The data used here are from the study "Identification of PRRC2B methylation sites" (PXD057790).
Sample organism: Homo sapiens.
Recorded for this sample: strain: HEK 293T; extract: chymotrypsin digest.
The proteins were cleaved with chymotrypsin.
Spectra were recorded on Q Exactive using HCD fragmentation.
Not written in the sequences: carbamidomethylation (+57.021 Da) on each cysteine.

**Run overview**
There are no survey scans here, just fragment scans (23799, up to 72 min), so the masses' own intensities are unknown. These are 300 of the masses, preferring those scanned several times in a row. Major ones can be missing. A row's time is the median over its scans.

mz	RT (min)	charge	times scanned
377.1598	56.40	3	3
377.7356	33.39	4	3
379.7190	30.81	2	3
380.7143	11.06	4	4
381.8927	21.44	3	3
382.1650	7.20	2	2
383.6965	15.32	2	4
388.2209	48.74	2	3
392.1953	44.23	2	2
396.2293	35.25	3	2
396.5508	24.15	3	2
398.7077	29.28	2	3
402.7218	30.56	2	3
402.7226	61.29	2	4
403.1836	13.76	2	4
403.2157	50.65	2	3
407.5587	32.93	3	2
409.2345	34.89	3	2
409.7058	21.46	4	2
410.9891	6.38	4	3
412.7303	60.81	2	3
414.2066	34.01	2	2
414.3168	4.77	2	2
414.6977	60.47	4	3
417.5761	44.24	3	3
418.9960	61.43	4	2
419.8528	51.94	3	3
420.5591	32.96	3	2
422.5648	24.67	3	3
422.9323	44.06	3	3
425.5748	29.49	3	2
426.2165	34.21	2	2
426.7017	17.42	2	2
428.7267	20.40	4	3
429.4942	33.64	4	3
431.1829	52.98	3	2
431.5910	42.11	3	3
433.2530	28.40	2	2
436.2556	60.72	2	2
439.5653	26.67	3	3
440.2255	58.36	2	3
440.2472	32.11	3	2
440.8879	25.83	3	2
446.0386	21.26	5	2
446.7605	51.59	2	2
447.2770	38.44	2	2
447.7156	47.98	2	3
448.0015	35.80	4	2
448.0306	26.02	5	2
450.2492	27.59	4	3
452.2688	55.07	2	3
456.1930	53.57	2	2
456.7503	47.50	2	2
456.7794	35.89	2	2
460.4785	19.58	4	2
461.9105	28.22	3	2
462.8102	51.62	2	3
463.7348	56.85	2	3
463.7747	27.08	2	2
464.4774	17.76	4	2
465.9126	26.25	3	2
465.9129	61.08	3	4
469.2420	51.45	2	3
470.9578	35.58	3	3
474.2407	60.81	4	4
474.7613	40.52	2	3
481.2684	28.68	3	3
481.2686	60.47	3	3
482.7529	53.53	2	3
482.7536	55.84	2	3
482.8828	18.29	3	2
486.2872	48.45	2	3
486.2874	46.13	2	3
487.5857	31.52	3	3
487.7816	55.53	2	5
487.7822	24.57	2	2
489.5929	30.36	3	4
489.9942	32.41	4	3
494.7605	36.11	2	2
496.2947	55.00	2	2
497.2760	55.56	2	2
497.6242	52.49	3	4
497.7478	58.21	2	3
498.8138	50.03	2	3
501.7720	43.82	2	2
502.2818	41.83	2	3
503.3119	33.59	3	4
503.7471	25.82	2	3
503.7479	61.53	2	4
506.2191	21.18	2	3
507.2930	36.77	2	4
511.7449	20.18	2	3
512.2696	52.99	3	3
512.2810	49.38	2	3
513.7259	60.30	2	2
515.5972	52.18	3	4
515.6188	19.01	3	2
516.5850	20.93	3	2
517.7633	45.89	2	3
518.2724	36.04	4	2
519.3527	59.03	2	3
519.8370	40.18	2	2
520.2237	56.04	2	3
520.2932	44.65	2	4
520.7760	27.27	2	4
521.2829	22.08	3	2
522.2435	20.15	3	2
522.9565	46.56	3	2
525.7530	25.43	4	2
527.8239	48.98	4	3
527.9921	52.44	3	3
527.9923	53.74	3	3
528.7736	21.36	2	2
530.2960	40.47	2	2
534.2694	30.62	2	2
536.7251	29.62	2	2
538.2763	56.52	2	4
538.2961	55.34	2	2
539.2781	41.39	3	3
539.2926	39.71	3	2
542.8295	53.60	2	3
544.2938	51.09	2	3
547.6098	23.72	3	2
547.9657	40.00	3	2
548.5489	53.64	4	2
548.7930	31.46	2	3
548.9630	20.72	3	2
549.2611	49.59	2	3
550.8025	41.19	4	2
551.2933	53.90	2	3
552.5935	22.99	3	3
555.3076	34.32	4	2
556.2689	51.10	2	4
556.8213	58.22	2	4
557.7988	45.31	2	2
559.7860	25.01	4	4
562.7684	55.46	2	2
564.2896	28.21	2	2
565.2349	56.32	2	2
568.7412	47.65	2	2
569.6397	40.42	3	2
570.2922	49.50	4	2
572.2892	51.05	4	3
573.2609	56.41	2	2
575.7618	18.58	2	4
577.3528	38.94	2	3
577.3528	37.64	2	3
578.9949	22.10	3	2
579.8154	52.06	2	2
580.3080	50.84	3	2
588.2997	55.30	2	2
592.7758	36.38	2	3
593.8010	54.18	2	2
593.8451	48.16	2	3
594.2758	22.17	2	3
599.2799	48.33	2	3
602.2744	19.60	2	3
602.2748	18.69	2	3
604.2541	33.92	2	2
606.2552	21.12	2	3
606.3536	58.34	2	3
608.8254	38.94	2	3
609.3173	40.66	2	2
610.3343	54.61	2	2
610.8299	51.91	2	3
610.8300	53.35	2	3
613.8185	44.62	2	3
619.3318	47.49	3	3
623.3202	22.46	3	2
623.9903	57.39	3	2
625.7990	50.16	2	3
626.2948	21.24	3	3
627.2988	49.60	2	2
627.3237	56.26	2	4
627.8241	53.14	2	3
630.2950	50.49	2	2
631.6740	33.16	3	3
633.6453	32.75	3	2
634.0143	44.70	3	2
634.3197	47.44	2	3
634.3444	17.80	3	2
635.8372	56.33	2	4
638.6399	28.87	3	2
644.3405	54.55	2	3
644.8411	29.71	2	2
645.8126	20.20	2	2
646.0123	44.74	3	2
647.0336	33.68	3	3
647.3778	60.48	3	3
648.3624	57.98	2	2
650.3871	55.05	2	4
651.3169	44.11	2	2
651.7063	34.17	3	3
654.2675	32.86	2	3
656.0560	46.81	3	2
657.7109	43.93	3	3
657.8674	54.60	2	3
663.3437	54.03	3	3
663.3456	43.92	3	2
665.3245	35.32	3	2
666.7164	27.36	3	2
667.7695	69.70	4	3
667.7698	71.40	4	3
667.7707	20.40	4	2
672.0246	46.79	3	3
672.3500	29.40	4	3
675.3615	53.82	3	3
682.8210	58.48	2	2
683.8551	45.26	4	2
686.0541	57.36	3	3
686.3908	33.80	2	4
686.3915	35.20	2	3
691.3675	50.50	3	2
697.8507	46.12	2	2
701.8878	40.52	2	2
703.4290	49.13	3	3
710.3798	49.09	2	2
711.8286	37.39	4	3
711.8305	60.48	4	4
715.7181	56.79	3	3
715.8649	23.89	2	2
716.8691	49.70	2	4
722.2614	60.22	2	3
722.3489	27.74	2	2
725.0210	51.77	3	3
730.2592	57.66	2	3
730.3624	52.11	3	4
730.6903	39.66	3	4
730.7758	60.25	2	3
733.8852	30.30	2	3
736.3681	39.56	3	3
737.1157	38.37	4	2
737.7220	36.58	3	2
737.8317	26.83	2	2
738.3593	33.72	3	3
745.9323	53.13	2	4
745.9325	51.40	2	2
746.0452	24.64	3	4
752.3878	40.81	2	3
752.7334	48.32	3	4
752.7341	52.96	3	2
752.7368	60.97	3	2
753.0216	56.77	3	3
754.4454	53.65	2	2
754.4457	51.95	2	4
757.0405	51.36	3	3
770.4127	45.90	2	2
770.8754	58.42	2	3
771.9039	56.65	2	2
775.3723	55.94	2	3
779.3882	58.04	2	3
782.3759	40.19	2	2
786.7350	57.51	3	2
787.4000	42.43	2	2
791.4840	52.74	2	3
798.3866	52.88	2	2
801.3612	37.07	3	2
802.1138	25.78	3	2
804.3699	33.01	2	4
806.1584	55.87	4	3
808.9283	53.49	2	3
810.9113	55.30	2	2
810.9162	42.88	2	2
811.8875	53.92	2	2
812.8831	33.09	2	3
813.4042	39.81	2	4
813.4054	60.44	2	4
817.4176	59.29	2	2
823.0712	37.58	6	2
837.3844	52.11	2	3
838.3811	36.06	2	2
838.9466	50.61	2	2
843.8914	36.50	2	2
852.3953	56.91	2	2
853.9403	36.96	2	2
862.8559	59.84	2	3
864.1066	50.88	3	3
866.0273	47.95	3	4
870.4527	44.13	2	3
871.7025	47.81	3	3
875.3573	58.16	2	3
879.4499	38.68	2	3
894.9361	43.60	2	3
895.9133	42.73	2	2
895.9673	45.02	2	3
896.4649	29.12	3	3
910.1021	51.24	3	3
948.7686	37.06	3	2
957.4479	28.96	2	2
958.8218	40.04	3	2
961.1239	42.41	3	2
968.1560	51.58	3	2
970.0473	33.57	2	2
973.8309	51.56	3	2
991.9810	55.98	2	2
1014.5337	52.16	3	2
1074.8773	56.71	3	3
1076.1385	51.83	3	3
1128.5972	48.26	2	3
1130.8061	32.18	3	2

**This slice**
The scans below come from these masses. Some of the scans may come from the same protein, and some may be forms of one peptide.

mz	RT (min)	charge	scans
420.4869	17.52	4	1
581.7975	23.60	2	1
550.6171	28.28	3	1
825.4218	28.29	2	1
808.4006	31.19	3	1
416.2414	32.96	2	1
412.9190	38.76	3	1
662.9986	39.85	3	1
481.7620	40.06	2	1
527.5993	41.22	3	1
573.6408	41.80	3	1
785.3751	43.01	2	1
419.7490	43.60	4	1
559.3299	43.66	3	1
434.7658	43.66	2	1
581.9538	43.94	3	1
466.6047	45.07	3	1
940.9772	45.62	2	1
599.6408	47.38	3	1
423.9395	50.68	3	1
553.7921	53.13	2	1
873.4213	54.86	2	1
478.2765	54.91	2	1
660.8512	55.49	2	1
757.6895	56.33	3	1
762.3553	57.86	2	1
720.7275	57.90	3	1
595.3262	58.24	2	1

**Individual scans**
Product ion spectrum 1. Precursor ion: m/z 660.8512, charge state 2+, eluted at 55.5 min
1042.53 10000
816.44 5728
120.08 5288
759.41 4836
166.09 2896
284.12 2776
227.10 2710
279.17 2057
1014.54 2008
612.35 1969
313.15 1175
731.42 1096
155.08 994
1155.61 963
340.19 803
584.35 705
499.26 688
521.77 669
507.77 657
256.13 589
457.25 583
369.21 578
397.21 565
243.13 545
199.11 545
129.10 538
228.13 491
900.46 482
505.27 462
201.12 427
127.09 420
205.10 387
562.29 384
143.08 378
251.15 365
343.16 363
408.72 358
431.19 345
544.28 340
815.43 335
Identified fragments: 166.09 (y1); 279.17 (y2); 505.27 (y4); 562.29 (y5); 143.08 (b2); 499.26 (b5); 612.35 (b6); 759.41 (b7); 816.44 (b8); 408.72 (b8++); 457.25 (b9++); 1042.53 (b10); 521.77 (b10++); 1155.61 (b11); 544.28 (y5-H2O); 584.35 (a6); 731.42 (a7); 1014.54 (a10); 127.09 (int. GP-CO); 155.08 (int. GP); 199.11 (int. PE-CO); 205.10 (int. FG); 227.10 (int. PE); 243.13 (int. EL); 284.12 (int. GPE); 340.19 (int. PEL); 397.21 (int. GPEL); 431.19 (int. FGPE); 120.08 (immonium F)
Potential peptides:
1. AAARELFGPELF (0.99)
From: Replication factor C subunit 4 (RFC4, P35249)

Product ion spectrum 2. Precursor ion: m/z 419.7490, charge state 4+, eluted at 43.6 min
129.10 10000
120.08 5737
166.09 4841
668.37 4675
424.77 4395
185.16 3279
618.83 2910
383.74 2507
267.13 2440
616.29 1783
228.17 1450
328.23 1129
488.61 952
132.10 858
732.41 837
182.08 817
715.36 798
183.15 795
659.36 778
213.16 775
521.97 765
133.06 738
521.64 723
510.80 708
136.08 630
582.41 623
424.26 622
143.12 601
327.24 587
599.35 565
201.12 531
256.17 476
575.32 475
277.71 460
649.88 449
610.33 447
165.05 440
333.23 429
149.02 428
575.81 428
Identified fragments: 166.09 (y1); 267.13 (y2); 424.77 (y7++); 510.80 (y9++); 575.32 (y10++); 618.83 (y11++); 668.37 (y12++); 732.41 (y13++); 488.61 (y13+++); 521.64 (y14+++); 213.16 (b2); 659.36 (y12-H2O++); 185.16 (a2); 228.17 (int. VK); 327.24 (int. VKV); 120.08 (immonium F); 521.97 (y14+++ 13C)
Potential peptides:
1. LVKVSEGDLRKAITF (0.99)
From: Replication factor C subunit 4 (RFC4, P35249)

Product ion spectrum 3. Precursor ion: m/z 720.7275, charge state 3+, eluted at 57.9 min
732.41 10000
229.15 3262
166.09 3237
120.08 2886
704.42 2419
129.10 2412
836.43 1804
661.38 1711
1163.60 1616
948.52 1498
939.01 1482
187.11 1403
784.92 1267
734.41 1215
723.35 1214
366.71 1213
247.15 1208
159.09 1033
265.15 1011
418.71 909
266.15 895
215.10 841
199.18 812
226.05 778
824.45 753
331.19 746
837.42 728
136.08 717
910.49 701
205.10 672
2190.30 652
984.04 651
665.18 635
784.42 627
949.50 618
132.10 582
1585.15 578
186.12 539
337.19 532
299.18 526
Identified fragments: 166.09 (y1); 265.15 (y2); 299.18 (b3); 247.15 (b5++); 661.38 (b7); 331.19 (b7++); 732.41 (b8); 366.71 (b8++); 784.42 (b18++); 704.42 (a8); 187.11 (int. VD-CO); 215.10 (int. VD); 266.15 (int. APP); 337.19 (int. AAPP); 120.08 (immonium F); 784.92 (b18++ 13C)
Potential peptides:
1. RAAPPPAAPPASAGAGNLLVDVF isolated at M+1 (0.90)
From: AP-2 complex subunit alpha-1 (AP2A1, O95782)

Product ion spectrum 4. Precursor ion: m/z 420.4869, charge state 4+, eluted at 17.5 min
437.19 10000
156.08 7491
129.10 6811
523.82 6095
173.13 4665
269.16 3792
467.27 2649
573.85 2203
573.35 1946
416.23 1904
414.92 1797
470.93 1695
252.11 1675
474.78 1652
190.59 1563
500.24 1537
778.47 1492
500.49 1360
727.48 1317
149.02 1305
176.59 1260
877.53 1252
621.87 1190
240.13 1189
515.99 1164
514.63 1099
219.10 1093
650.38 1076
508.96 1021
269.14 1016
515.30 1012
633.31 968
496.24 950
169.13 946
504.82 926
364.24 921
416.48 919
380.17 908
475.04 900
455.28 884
Identified fragments: 156.08 (y1); 269.16 (y2); 467.27 (y7++); 523.82 (y8++); 573.35 (y9++); 621.87 (y10++); 414.92 (y10+++); 650.38 (y11++); 514.63 (y13+++); 252.11 (b2); 380.17 (b3); 190.59 (b3++); 437.19 (b4); 219.10 (b4++); 633.31 (b6); 470.93 (b12+++); 515.30 (y8-NH3++); 416.23 (prec-NH3++++); 416.48 (prec-NH3++++ 13C); 573.85 (y9++ 13C)
Potential peptides:
1. HNQGPVIKRKHDLH (0.99)
From: Small ribosomal subunit protein uS7m (MRPS7, Q9Y2R9)

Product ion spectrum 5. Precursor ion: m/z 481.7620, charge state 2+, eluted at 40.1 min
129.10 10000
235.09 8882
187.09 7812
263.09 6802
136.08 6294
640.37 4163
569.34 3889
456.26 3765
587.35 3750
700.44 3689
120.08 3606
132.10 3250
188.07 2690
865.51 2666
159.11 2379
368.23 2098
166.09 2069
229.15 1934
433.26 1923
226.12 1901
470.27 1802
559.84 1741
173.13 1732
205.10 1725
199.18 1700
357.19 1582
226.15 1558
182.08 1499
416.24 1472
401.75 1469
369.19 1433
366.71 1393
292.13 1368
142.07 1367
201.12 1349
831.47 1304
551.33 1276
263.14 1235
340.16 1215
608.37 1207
Identified fragments: 132.10 (y1); 587.35 (y6); 700.44 (y7); 831.47 (y8); 416.24 (y8++); 263.09 (b2); 235.09 (a2); 357.19 (int. GGNK)
Potential peptides:
1. MMIGGNKVL (0.99)
From: Small ribosomal subunit protein uS7m (MRPS7, Q9Y2R9)

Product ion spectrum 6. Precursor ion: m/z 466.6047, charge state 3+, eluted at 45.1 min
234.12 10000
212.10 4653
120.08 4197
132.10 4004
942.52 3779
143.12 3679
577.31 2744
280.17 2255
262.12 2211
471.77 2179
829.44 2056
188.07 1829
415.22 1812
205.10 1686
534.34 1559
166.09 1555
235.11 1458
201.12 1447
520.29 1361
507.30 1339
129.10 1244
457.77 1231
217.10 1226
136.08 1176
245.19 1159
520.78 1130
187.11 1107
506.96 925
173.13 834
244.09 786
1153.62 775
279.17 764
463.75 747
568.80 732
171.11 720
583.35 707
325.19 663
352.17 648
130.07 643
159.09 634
Identified fragments: 132.10 (y1); 245.19 (y2); 129.10 (b2++); 829.44 (b8); 415.22 (b8++); 942.52 (b9); 471.77 (b9++); 520.29 (b10++); 1153.62 (b11); 577.31 (b11++); 568.80 (b11-NH3++); 244.09 (int. GAD); 325.19 (int. LPN)
Potential peptides:
1. KKSLEGADLPNLL (0.99)
From: Replication factor C subunit 4 (RFC4, P35249)

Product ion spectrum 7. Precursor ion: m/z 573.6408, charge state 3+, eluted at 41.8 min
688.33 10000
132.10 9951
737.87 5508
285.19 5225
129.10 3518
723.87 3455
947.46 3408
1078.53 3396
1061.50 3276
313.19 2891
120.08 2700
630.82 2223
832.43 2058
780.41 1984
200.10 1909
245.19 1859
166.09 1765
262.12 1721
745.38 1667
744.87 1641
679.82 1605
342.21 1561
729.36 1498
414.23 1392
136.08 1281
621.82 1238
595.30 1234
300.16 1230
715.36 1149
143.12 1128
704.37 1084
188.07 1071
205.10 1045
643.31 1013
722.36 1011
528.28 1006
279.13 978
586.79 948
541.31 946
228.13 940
Identified fragments: 132.10 (y1); 245.19 (y2); 541.31 (b5); 704.37 (b6); 832.43 (b7); 947.46 (b8); 1061.50 (b9); 595.30 (b10++); 630.82 (b11++); 688.33 (b12++); 737.87 (b13++); 586.79 (b10-NH3++); 621.82 (b11-H2O++); 679.82 (b12-NH3++); 729.36 (b13-NH3++); 129.10 (a2); 414.23 (int. KADV); 136.08 (immonium Y)
Potential peptides:
1. VGLRDYQDNKADVIL (0.99)
From: Eukaryotic translation initiation factor 1A, Y-chromosomal (EIF1AY, O14602) (or a close relative)

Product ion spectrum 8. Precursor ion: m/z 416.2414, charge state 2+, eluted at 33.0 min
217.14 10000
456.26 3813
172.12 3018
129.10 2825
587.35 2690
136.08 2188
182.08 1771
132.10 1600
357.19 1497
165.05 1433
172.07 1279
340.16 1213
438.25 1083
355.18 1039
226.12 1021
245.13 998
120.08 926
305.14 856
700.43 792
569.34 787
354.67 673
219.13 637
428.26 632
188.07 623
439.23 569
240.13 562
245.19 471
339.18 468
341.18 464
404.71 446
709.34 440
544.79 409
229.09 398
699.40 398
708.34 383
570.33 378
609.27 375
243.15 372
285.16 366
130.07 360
Identified fragments: 132.10 (y1); 587.35 (y5); 700.43 (y6); 245.13 (b2); 569.34 (y5-H2O); 570.33 (y5-NH3); 217.14 (a2); 339.18 (int. ARE-H2O); 357.19 (int. ARE); 456.26 (int. AREV)
Potential peptides:
1. MLAREVL (0.60)
From: Small ribosomal subunit protein uS2 (RPSA, P08865) (or a close relative), if the peptide is right

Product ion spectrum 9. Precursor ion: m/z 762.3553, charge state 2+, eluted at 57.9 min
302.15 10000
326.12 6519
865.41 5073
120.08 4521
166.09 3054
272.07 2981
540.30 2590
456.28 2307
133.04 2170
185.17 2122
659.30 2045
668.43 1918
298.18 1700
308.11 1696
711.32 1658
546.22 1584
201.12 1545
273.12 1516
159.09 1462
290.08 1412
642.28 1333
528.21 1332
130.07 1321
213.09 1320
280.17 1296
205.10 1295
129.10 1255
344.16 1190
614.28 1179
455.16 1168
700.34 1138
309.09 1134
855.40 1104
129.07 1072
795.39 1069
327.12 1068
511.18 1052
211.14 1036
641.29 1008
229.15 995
Identified fragments: 166.09 (y1); 326.12 (y2); 455.16 (y3); 865.41 (y7); 273.12 (b3); 344.16 (b4); 546.22 (b6); 659.30 (b7); 308.11 (y2-H2O); 528.21 (b6-H2O); 641.29 (b7-H2O); 280.17 (int. PLS-H2O); 298.18 (int. PLS); 540.30 (int. PLSIE); 700.34 (int. PLSIEC); 120.08 (immonium F); 133.04 (immonium C(cam))
Potential peptides:
1. SANASDLPLSIECF (0.99)
From: Heat shock 70 kDa protein 4 (HSPA4, P34932)

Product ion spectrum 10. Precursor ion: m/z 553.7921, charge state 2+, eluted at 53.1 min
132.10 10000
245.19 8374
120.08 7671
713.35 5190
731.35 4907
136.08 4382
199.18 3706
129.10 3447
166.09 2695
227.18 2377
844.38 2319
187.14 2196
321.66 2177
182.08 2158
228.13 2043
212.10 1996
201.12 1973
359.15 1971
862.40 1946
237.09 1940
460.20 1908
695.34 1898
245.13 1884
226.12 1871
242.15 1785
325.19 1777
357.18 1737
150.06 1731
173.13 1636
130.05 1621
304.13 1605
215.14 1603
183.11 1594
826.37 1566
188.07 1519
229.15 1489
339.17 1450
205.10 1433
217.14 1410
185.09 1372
Identified fragments: 132.10 (y1); 245.19 (y2); 460.20 (b4); 731.35 (b7); 862.40 (b8); 227.18 (y2-H2O); 185.09 (b2-H2O); 713.35 (b7-H2O); 844.38 (b8-H2O); 304.13 (int. TAM); 339.17 (int. EQV-H2O); 357.18 (int. EQV); 359.15 (int. TEQ)
Potential peptides:
1. TTEQVTAMLL (0.90)
From: Heat shock 70 kDa protein 4 (HSPA4, P34932)

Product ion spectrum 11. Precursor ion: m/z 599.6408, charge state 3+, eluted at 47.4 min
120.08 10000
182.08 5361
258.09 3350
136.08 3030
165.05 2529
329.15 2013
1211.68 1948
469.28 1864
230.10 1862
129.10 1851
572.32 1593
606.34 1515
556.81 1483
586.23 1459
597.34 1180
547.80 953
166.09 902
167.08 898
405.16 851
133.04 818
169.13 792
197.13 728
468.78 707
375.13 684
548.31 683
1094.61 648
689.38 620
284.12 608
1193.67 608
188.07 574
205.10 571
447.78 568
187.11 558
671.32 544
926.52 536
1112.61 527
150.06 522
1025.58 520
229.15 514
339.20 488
Identified fragments: 182.08 (y1); 329.15 (y2); 586.23 (y4); 129.10 (b2++); 926.52 (b8); 1025.58 (b9); 1112.61 (b10); 556.81 (b10++); 1211.68 (b11); 606.34 (b11++); 1094.61 (b10-H2O); 547.80 (b10-H2O++); 1193.67 (b11-H2O); 597.34 (b11-H2O++); 169.13 (int. PV-CO); 187.11 (int. VS); 197.13 (int. PV); 230.10 (int. PC-CO); 258.09 (int. PC); 375.13 (int. VDC); 405.16 (int. PCF); 120.08 (immonium F); 133.04 (immonium C(cam)); 136.08 (immonium Y)
Potential peptides:
1. KKPVVDCVVSVPCFY (0.99)
From: Heat shock 70 kDa protein 4 (HSPA4, P34932)

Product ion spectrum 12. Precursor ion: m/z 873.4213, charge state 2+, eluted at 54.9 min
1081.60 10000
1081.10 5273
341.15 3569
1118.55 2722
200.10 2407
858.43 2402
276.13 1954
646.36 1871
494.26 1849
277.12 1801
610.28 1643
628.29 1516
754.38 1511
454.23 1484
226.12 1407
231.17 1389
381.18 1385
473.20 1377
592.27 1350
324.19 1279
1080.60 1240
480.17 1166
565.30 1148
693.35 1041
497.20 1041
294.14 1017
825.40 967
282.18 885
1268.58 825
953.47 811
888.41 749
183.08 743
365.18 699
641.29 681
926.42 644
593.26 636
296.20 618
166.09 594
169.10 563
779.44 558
Identified fragments: 166.09 (y1); 294.14 (y2); 365.18 (y3); 646.36 (y6); 858.43 (y8); 1118.55 (y10); 628.29 (b6); 888.41 (b8); 1268.58 (b12); 276.13 (y2-H2O); 277.12 (y2-NH3); 497.20 (b5-H2O); 610.28 (b6-H2O); 282.18 (int. PAI); 341.15 (int. PQD); 381.18 (int. PDPA); 454.23 (int. PQDL); 473.20 (int. PYPD); 494.26 (int. PDPAI); 565.30 (int. PDPAIA); 641.29 (int. PYPDPA)
Potential peptides:
1. SSPQDLPYPDPAIAQF (0.90)
From: Heat shock 70 kDa protein 4 (HSPA4, P34932)

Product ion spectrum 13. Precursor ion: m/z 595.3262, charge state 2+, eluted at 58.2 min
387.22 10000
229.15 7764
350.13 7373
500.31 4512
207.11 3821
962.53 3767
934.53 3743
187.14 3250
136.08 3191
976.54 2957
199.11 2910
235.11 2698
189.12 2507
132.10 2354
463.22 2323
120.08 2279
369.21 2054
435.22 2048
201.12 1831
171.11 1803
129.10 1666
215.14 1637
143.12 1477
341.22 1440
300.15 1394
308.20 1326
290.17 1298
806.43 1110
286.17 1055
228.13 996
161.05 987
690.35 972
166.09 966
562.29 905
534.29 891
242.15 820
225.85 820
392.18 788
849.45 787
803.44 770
Identified fragments: 132.10 (y1); 189.12 (y2); 290.17 (y3); 387.22 (y4); 500.31 (y5); 235.11 (b2); 350.13 (b3); 463.22 (b4); 562.29 (b5); 690.35 (b6); 803.44 (b7); 171.11 (y2-H2O); 369.21 (y4-H2O); 207.11 (a2); 435.22 (a4); 534.29 (a5); 199.11 (int. PT); 228.13 (int. VQ); 242.15 (int. QL); 341.22 (int. IVQ); 392.18 (int. YDI); 136.08 (immonium Y)
Potential peptides:
1. AYDIVQLPTGL (0.99)
From: Heat shock 70 kDa protein 4 (HSPA4, P34932)

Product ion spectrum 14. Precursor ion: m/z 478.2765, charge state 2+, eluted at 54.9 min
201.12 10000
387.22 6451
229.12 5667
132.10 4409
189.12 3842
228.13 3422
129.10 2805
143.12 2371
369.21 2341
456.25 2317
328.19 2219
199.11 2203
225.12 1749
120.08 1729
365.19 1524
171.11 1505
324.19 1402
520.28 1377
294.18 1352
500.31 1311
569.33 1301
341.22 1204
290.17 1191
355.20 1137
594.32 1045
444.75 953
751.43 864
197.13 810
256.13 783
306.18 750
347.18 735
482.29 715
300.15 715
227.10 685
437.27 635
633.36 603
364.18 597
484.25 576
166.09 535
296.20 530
Compared with scan 13, this peptide measures about 234.10 Da lighter. Shared peaks include scan 13's y1, y2, y3, y4 and y5. Shifted by that mass: scan 13's b4 to 229.12 (b2 here), b5 to 328.19 (b3 here), b6 to 456.25 (b4 here), b7 to 569.33 (b5 here).
Identified fragments: 132.10 (y1); 189.12 (y2); 290.17 (y3); 387.22 (y4); 500.31 (y5); 229.12 (b2); 328.19 (b3); 456.25 (b4); 569.33 (b5); 171.11 (y2-H2O); 369.21 (y4-H2O); 482.29 (y5-H2O); 201.12 (a2); 199.11 (int. PT); 228.13 (int. VQ); 256.13 (int. PTG); 341.22 (int. IVQ)
Potential peptides:
1. DIVQLPTGL (0.99)
From: Heat shock 70 kDa protein 4 (HSPA4, P34932)

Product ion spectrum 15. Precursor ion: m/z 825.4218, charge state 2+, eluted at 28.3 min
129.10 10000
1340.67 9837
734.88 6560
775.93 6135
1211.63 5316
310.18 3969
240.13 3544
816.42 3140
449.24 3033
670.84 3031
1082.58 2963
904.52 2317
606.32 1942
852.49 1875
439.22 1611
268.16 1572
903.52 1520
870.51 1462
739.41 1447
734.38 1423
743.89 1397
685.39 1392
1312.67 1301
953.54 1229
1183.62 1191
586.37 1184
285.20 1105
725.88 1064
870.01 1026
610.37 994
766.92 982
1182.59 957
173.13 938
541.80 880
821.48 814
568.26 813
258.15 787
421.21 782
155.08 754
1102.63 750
Identified fragments: 310.18 (y2); 439.22 (y3); 568.26 (y4); 285.20 (b2); 610.37 (b5); 739.41 (b6); 852.49 (b7); 953.54 (b8); 1082.58 (b9); 541.80 (b9++); 1211.63 (b10); 606.32 (b10++); 1340.67 (b11); 670.84 (b11++); 734.88 (b12++); 421.21 (y3-H2O); 725.88 (b12-H2O++); 1312.67 (a11); 816.42 (prec-H2O++); 240.13 (int. EK-H2O); 258.15 (int. EK)
Potential peptides:
1. RKPVEELTEEEKY (0.99)
From: Small ribosomal subunit protein uS7m (MRPS7, Q9Y2R9)

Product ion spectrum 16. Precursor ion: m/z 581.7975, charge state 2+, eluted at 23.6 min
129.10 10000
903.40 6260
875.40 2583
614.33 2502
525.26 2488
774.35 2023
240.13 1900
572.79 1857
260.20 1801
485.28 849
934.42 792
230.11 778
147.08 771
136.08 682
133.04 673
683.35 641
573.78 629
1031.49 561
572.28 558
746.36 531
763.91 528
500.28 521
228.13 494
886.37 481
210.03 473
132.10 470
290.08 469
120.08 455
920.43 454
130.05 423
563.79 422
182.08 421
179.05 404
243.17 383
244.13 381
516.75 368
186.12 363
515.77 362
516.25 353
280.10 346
Identified fragments: 132.10 (y1); 260.20 (y2); 485.28 (b4); 614.33 (b5); 774.35 (b6); 903.40 (b7); 1031.49 (b8); 516.25 (b8++); 243.17 (y2-NH3); 886.37 (b7-NH3); 746.36 (a6); 875.40 (a7); 572.79 (prec-H2O++); 290.08 (int. EC); 133.04 (immonium C(cam))
Potential peptides:
1. RLSQECEKL (0.99)
From: Heat shock 70 kDa protein 4 (HSPA4, P34932)

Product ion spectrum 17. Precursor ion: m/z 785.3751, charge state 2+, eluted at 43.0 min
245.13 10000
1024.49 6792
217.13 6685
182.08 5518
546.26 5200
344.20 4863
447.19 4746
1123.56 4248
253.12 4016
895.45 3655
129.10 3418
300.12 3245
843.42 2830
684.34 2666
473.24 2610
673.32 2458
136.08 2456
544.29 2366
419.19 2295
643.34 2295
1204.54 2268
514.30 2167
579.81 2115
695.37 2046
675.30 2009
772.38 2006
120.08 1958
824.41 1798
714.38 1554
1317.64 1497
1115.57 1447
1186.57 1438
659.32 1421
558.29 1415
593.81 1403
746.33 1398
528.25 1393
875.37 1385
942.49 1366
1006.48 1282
Identified fragments: 182.08 (y1); 253.12 (y2); 695.37 (y6); 824.41 (y7); 895.45 (y8); 1024.49 (y9); 1123.56 (y10); 684.34 (y12++); 300.12 (b3); 447.19 (b4); 546.26 (b5); 675.30 (b6); 746.33 (b7); 875.37 (b8); 1204.54 (b11); 1317.64 (b12); 659.32 (b12++); 1006.48 (y9-H2O); 528.25 (b5-H2O); 419.19 (a4); 217.13 (int. PF-CO); 245.13 (int. PF); 344.20 (int. PFV); 473.24 (int. PFVE); 673.32 (int. PFVEAE); 120.08 (immonium F); 136.08 (immonium Y)
Potential peptides:
1. SDPFVEAEKSNLAY (0.99)
From: Heat shock 70 kDa protein 4 (HSPA4, P34932)

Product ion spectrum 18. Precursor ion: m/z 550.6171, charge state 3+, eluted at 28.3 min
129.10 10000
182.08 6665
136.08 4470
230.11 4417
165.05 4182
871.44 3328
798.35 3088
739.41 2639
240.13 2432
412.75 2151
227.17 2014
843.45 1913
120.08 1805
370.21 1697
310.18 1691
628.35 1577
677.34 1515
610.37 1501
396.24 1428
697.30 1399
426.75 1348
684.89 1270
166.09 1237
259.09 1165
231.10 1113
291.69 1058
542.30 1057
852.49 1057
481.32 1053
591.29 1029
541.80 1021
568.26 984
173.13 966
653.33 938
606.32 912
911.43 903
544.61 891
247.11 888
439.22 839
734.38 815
Same neutral mass as scan 15, at another charge and at about the same time. The peaks in common include that scan's b5, b6, b7, b9++, b10++, y2, y3 and y4.
Identified fragments: 182.08 (y1); 310.18 (y2); 439.22 (y3); 568.26 (y4); 697.30 (y5); 798.35 (y6); 911.43 (y7); 481.32 (b4); 610.37 (b5); 739.41 (b6); 370.21 (b6++); 852.49 (b7); 426.75 (b7++); 541.80 (b9++); 606.32 (b10++); 544.61 (prec-H2O+++); 136.08 (immonium Y); 542.30 (b9++ 13C)
Potential peptides:
1. RKPVEELTEEEKY (0.99)
From: Small ribosomal subunit protein uS7m (MRPS7, Q9Y2R9)

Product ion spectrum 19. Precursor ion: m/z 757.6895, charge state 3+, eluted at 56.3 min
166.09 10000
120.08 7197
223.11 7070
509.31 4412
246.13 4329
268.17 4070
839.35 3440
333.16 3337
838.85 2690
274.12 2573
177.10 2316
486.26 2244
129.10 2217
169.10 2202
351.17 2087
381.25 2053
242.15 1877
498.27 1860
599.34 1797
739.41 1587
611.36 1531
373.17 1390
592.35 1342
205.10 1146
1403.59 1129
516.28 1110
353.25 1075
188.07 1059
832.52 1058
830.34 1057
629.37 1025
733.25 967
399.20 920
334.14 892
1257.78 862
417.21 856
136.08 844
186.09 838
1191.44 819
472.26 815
Identified fragments: nothing assigned
Potential peptides: none found

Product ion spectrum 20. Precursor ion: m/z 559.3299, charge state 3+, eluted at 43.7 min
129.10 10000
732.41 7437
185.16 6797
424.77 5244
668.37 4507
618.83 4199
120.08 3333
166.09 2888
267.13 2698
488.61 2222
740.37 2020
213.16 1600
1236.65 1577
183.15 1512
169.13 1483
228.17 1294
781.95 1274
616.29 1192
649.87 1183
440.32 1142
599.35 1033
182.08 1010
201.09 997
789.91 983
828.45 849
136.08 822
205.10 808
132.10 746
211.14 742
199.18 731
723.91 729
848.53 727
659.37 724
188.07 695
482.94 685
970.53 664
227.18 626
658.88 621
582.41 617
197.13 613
Same neutral mass as scan 2, in a different charge state and at about the same time. Shared peaks include scan 2's b2, y1, y2, y7++, y11++, y12++, y13++ and y13+++.
Identified fragments: 166.09 (y1); 267.13 (y2); 848.53 (y7); 424.77 (y7++); 1236.65 (y11); 618.83 (y11++); 668.37 (y12++); 732.41 (y13++); 488.61 (y13+++); 781.95 (y14++); 213.16 (b2); 440.32 (b4); 828.45 (b8); 659.37 (y12-H2O++); 185.16 (a2); 228.17 (int. VK); 120.08 (immonium F)
Potential peptides:
1. LVKVSEGDLRKAITF (0.99)
From: Replication factor C subunit 4 (RFC4, P35249)

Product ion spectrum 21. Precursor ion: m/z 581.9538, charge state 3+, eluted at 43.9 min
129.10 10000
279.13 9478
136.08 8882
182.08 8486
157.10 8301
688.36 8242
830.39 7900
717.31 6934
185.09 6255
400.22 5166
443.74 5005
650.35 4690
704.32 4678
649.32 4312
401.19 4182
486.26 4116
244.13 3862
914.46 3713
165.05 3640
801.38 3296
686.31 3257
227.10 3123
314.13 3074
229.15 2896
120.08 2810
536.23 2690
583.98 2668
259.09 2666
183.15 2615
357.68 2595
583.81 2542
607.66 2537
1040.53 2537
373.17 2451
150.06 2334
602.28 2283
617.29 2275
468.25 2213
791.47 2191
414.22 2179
Identified fragments: 182.08 (y1); 602.28 (y4); 717.31 (y5); 830.39 (y6); 1040.53 (y8); 185.09 (b2); 314.13 (b3); 704.32 (b6); 801.38 (b7); 401.19 (b7++); 914.46 (b8); 686.31 (b6-H2O); 157.10 (a2); 227.10 (int. PE); 244.13 (int. KD); 373.17 (int. DKE); 486.26 (int. IDKE); 536.23 (int. DKEY); 617.29 (int. PEFKD); 120.08 (immonium F); 136.08 (immonium Y)
Potential peptides:
1. SPEFKDPLIDKEYY (0.99)
From: Small ribosomal subunit protein uS7m (MRPS7, Q9Y2R9)

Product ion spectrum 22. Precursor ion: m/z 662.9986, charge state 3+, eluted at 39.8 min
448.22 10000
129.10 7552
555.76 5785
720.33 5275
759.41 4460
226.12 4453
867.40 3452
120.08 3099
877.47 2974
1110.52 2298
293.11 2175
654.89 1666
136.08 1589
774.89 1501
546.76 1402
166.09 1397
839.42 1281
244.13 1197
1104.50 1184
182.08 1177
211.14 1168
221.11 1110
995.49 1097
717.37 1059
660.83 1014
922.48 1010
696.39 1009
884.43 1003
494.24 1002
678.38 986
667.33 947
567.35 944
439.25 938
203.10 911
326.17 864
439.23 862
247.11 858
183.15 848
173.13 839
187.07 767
Identified fragments: 182.08 (y1); 667.33 (y5); 877.47 (y7); 494.24 (b4); 720.33 (b6); 867.40 (b7); 995.49 (b8); 1110.52 (b9); 555.76 (b9++); 660.83 (b11++); 717.37 (b12++); 774.89 (b13++); 293.11 (y2-H2O); 546.76 (b9-H2O++); 183.15 (int. PL-CO); 211.14 (int. PL); 244.13 (int. KD); 326.17 (int. DPL); 567.35 (int. PLIDK); 696.39 (int. PLIDKE); 120.08 (immonium F); 136.08 (immonium Y)
Potential peptides:
1. SRYSPEFKDPLIDKEY (0.99)
From: Small ribosomal subunit protein uS7m (MRPS7, Q9Y2R9)

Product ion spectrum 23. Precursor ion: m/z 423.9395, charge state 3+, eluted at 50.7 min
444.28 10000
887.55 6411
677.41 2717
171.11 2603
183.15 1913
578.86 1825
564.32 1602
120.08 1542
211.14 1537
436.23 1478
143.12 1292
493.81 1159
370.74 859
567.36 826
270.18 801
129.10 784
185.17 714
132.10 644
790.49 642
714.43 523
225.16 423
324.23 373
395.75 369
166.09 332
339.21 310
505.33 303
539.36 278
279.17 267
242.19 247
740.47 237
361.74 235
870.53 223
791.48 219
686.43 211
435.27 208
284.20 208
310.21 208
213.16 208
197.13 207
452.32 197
Identified fragments: 166.09 (y1); 436.23 (y4); 564.32 (y5); 677.41 (y6); 339.21 (y6++); 790.49 (y7); 395.75 (y7++); 887.55 (y8); 444.28 (y8++); 493.81 (y9++); 578.86 (y11++); 171.11 (b2); 284.20 (b3); 143.12 (a2); 183.15 (int. PI-CO); 185.17 (int. LV-CO); 197.13 (int. VP); 211.14 (int. PI); 213.16 (int. LV); 242.19 (int. LK); 270.18 (int. GLV); 310.21 (int. LVP); 324.23 (int. PIL); 452.32 (int. PILK); 120.08 (immonium F)
Potential peptides:
1. IGLVPILKGGRF (0.99)
From: Small ribosomal subunit protein uS7m (MRPS7, Q9Y2R9)

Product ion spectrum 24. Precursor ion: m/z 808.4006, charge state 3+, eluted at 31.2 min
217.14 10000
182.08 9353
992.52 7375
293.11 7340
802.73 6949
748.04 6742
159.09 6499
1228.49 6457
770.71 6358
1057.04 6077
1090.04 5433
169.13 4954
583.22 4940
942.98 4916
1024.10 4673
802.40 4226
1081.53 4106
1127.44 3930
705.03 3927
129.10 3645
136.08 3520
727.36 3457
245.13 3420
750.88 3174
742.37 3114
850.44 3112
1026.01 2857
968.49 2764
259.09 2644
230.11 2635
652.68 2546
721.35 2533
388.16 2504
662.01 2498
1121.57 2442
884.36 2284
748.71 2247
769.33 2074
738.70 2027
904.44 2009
Identified fragments: 182.08 (y1); 904.44 (y15++); 968.49 (y16++); 1026.01 (y17++); 1090.04 (y18++); 770.71 (y19+++); 245.13 (b2); 750.88 (b12++); 850.44 (b14++); 942.98 (b16++); 992.52 (b17++); 1057.04 (b18++); 1121.57 (b19++); 293.11 (y2-H2O); 1081.53 (y18-NH3++); 217.14 (a2); 802.40 (prec-H2O+++); 802.73 (prec-NH3+++); 259.09 (int. EE); 136.08 (immonium Y)
Potential peptides:
1. IMQDKLEKERNDAKNAVEEY (0.99)
From: Heat shock 70 kDa protein 4 (HSPA4, P34932) (or a close relative)

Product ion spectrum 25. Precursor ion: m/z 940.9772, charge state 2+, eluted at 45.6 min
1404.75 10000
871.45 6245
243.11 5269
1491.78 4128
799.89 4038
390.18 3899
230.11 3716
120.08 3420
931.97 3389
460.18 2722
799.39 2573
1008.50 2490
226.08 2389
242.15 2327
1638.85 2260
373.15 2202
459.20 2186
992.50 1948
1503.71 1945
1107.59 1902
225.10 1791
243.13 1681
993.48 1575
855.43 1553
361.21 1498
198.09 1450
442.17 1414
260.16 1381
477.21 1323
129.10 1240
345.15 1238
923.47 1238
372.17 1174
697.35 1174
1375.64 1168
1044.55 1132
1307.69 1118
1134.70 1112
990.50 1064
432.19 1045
Identified fragments: 260.16 (y2); 361.21 (y3); 871.45 (y8); 1008.50 (y9); 1107.59 (y10); 1307.69 (y12); 1404.75 (y13); 1491.78 (y14); 1638.85 (y15); 243.11 (b2); 390.18 (b3); 477.21 (b4); 242.15 (y2-H2O); 243.13 (y2-NH3); 990.50 (y9-H2O); 225.10 (b2-H2O); 226.08 (b2-NH3); 372.17 (b3-H2O); 373.15 (b3-NH3); 459.20 (b4-H2O); 460.18 (b4-NH3); 855.43 (b8-H2O); 992.50 (b9-H2O); 993.48 (b9-NH3); 1503.71 (b14-NH3); 931.97 (prec-H2O++); 230.11 (int. QT); 120.08 (immonium F)
Potential peptides:
1. QNFSPTVVHPGDLQTQL (0.99)
From: AP-2 complex subunit alpha-1 (AP2A1, O95782)

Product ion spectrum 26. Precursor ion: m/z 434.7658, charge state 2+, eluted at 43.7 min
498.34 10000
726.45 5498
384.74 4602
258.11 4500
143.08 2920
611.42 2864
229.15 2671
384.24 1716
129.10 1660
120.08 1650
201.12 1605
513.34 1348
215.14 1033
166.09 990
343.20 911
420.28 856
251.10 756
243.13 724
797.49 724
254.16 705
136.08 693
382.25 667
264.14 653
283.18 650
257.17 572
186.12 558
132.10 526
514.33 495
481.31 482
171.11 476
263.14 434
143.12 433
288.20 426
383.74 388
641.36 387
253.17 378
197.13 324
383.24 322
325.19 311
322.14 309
Identified fragments: 132.10 (y1); 498.34 (y4); 611.42 (y5); 726.45 (y6); 797.49 (y7); 143.08 (b2); 258.11 (b3); 481.31 (y4-NH3); 254.16 (int. PR)
Potential peptides:
1. AADIPRIL (0.99)
From: AP-2 complex subunit alpha-1 (AP2A1, O95782)

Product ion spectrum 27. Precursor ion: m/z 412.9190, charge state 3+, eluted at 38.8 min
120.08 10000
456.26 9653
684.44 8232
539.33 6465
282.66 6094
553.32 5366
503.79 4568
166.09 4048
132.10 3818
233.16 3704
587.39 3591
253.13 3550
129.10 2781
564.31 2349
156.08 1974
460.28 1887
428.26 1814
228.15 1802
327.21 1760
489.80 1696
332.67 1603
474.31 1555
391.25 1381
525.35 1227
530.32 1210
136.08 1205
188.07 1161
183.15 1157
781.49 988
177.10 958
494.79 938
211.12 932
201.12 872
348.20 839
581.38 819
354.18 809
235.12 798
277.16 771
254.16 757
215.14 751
Identified fragments: 132.10 (y1); 587.39 (y5); 684.44 (y6); 781.49 (y7); 391.25 (y7++); 228.15 (b2); 327.21 (b3); 456.26 (b4); 277.16 (b5++); 460.28 (b8++); 503.79 (b9++); 553.32 (b10++); 211.12 (b2-NH3); 494.79 (b9-H2O++); 428.26 (a4)
Potential peptides:
1. ARVEPPLRSVL (0.99)
From: Heat shock 70 kDa protein 4 (HSPA4, P34932)

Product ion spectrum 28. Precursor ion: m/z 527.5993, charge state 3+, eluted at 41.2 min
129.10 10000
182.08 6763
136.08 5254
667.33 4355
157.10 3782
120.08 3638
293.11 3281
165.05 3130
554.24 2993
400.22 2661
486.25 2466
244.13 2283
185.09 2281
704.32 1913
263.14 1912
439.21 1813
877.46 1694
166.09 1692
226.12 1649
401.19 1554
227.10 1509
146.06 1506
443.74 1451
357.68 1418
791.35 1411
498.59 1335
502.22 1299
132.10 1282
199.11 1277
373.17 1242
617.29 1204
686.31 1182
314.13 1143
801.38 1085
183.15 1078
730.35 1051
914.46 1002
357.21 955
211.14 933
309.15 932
Relative to scan 21, the neutral mass is about 163.06 Da lighter. Recurring here: scan 21's b2, b3, b6, b7, b7++, b8 and y1. Moved by the same mass: scan 21's y4 to 439.21 (y3 here), y5 to 554.24 (y4 here), y6 to 667.33 (y5 here), y8 to 877.46 (y7 here).
Identified fragments: 182.08 (y1); 439.21 (y3); 554.24 (y4); 667.33 (y5); 877.46 (y7); 498.59 (y12+++); 185.09 (b2); 314.13 (b3); 704.32 (b6); 801.38 (b7); 401.19 (b7++); 914.46 (b8); 293.11 (y2-H2O); 686.31 (b6-H2O); 157.10 (a2); 183.15 (int. PL-CO); 199.11 (int. PE-CO); 211.14 (int. PL); 227.10 (int. PE); 244.13 (int. KD); 357.21 (int. IDK); 373.17 (int. DKE); 486.25 (int. IDKE); 617.29 (int. PEFKD); 120.08 (immonium F); 136.08 (immonium Y)
Potential peptides:
1. SPEFKDPLIDKEY (0.99)
From: Small ribosomal subunit protein uS7m (MRPS7, Q9Y2R9)

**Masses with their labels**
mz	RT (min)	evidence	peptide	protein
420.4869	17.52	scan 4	HNQGPVIKRKHDLH	MRPS7
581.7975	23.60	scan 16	RLSQECEKL	HSPA4
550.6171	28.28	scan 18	RKPVEELTEEEKY	MRPS7
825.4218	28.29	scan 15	RKPVEELTEEEKY	MRPS7
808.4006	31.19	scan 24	IMQDKLEKERNDAKNAVEEY	HSPA4 (or a close relative)
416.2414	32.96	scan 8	MLAREVL (uncertain)	RPSA (or a close relative), if the peptide is right
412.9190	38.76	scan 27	ARVEPPLRSVL	HSPA4
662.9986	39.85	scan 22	SRYSPEFKDPLIDKEY	MRPS7
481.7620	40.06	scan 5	MMIGGNKVL	MRPS7
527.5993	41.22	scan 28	SPEFKDPLIDKEY	MRPS7
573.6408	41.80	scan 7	VGLRDYQDNKADVIL	EIF1AY (or a close relative)
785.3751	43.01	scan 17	SDPFVEAEKSNLAY	HSPA4
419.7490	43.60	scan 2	LVKVSEGDLRKAITF	RFC4
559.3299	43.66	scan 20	LVKVSEGDLRKAITF	RFC4
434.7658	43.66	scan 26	AADIPRIL	AP2A1
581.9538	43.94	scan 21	SPEFKDPLIDKEYY	MRPS7
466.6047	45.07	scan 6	KKSLEGADLPNLL	RFC4
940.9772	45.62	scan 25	QNFSPTVVHPGDLQTQL	AP2A1
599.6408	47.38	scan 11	KKPVVDCVVSVPCFY	HSPA4
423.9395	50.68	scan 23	IGLVPILKGGRF	MRPS7
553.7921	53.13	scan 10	TTEQVTAMLL	HSPA4
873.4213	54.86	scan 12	SSPQDLPYPDPAIAQF	HSPA4
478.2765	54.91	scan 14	DIVQLPTGL	HSPA4
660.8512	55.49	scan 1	AAARELFGPELF	RFC4
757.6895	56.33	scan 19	unknown	-
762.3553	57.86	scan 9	SANASDLPLSIECF	HSPA4
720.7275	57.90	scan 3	RAAPPPAAPPASAGAGNLLVDVF isolated at M+1	AP2A1
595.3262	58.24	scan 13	AYDIVQLPTGL	HSPA4

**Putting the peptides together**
- Scans 1, 2, 6 and 20: 3 peptides of Replication factor C subunit 4 (RFC4, P35249). These scans cover residues 63-75, 90-101 and 230-244 of its 363 residues.
- Scans 3, 25 and 26: 3 peptides of AP-2 complex subunit alpha-1 (AP2A1, O95782). These scans cover residues 148-155, 664-686 and 789-805 of its 977 residues.
- Scans 4, 5, 15, 18, 21, 22, 23 and 28: 7 peptides of Small ribosomal subunit protein uS7m (MRPS7, Q9Y2R9). These scans cover residues 35-64, 98-106, 156-167 and 214-227 of its 242 residues.
- Scans 9, 10, 11, 12, 13, 14, 16, 17, 24 and 27: 10 peptides of Heat shock 70 kDa protein 4 (HSPA4, P34932). These scans cover residues 76-98, 113-122, 134-148, 265-273, 278-291, 315-325, 447-462 and 605-624 of its 840 residues. 1 of the peptides could also come from a close relative.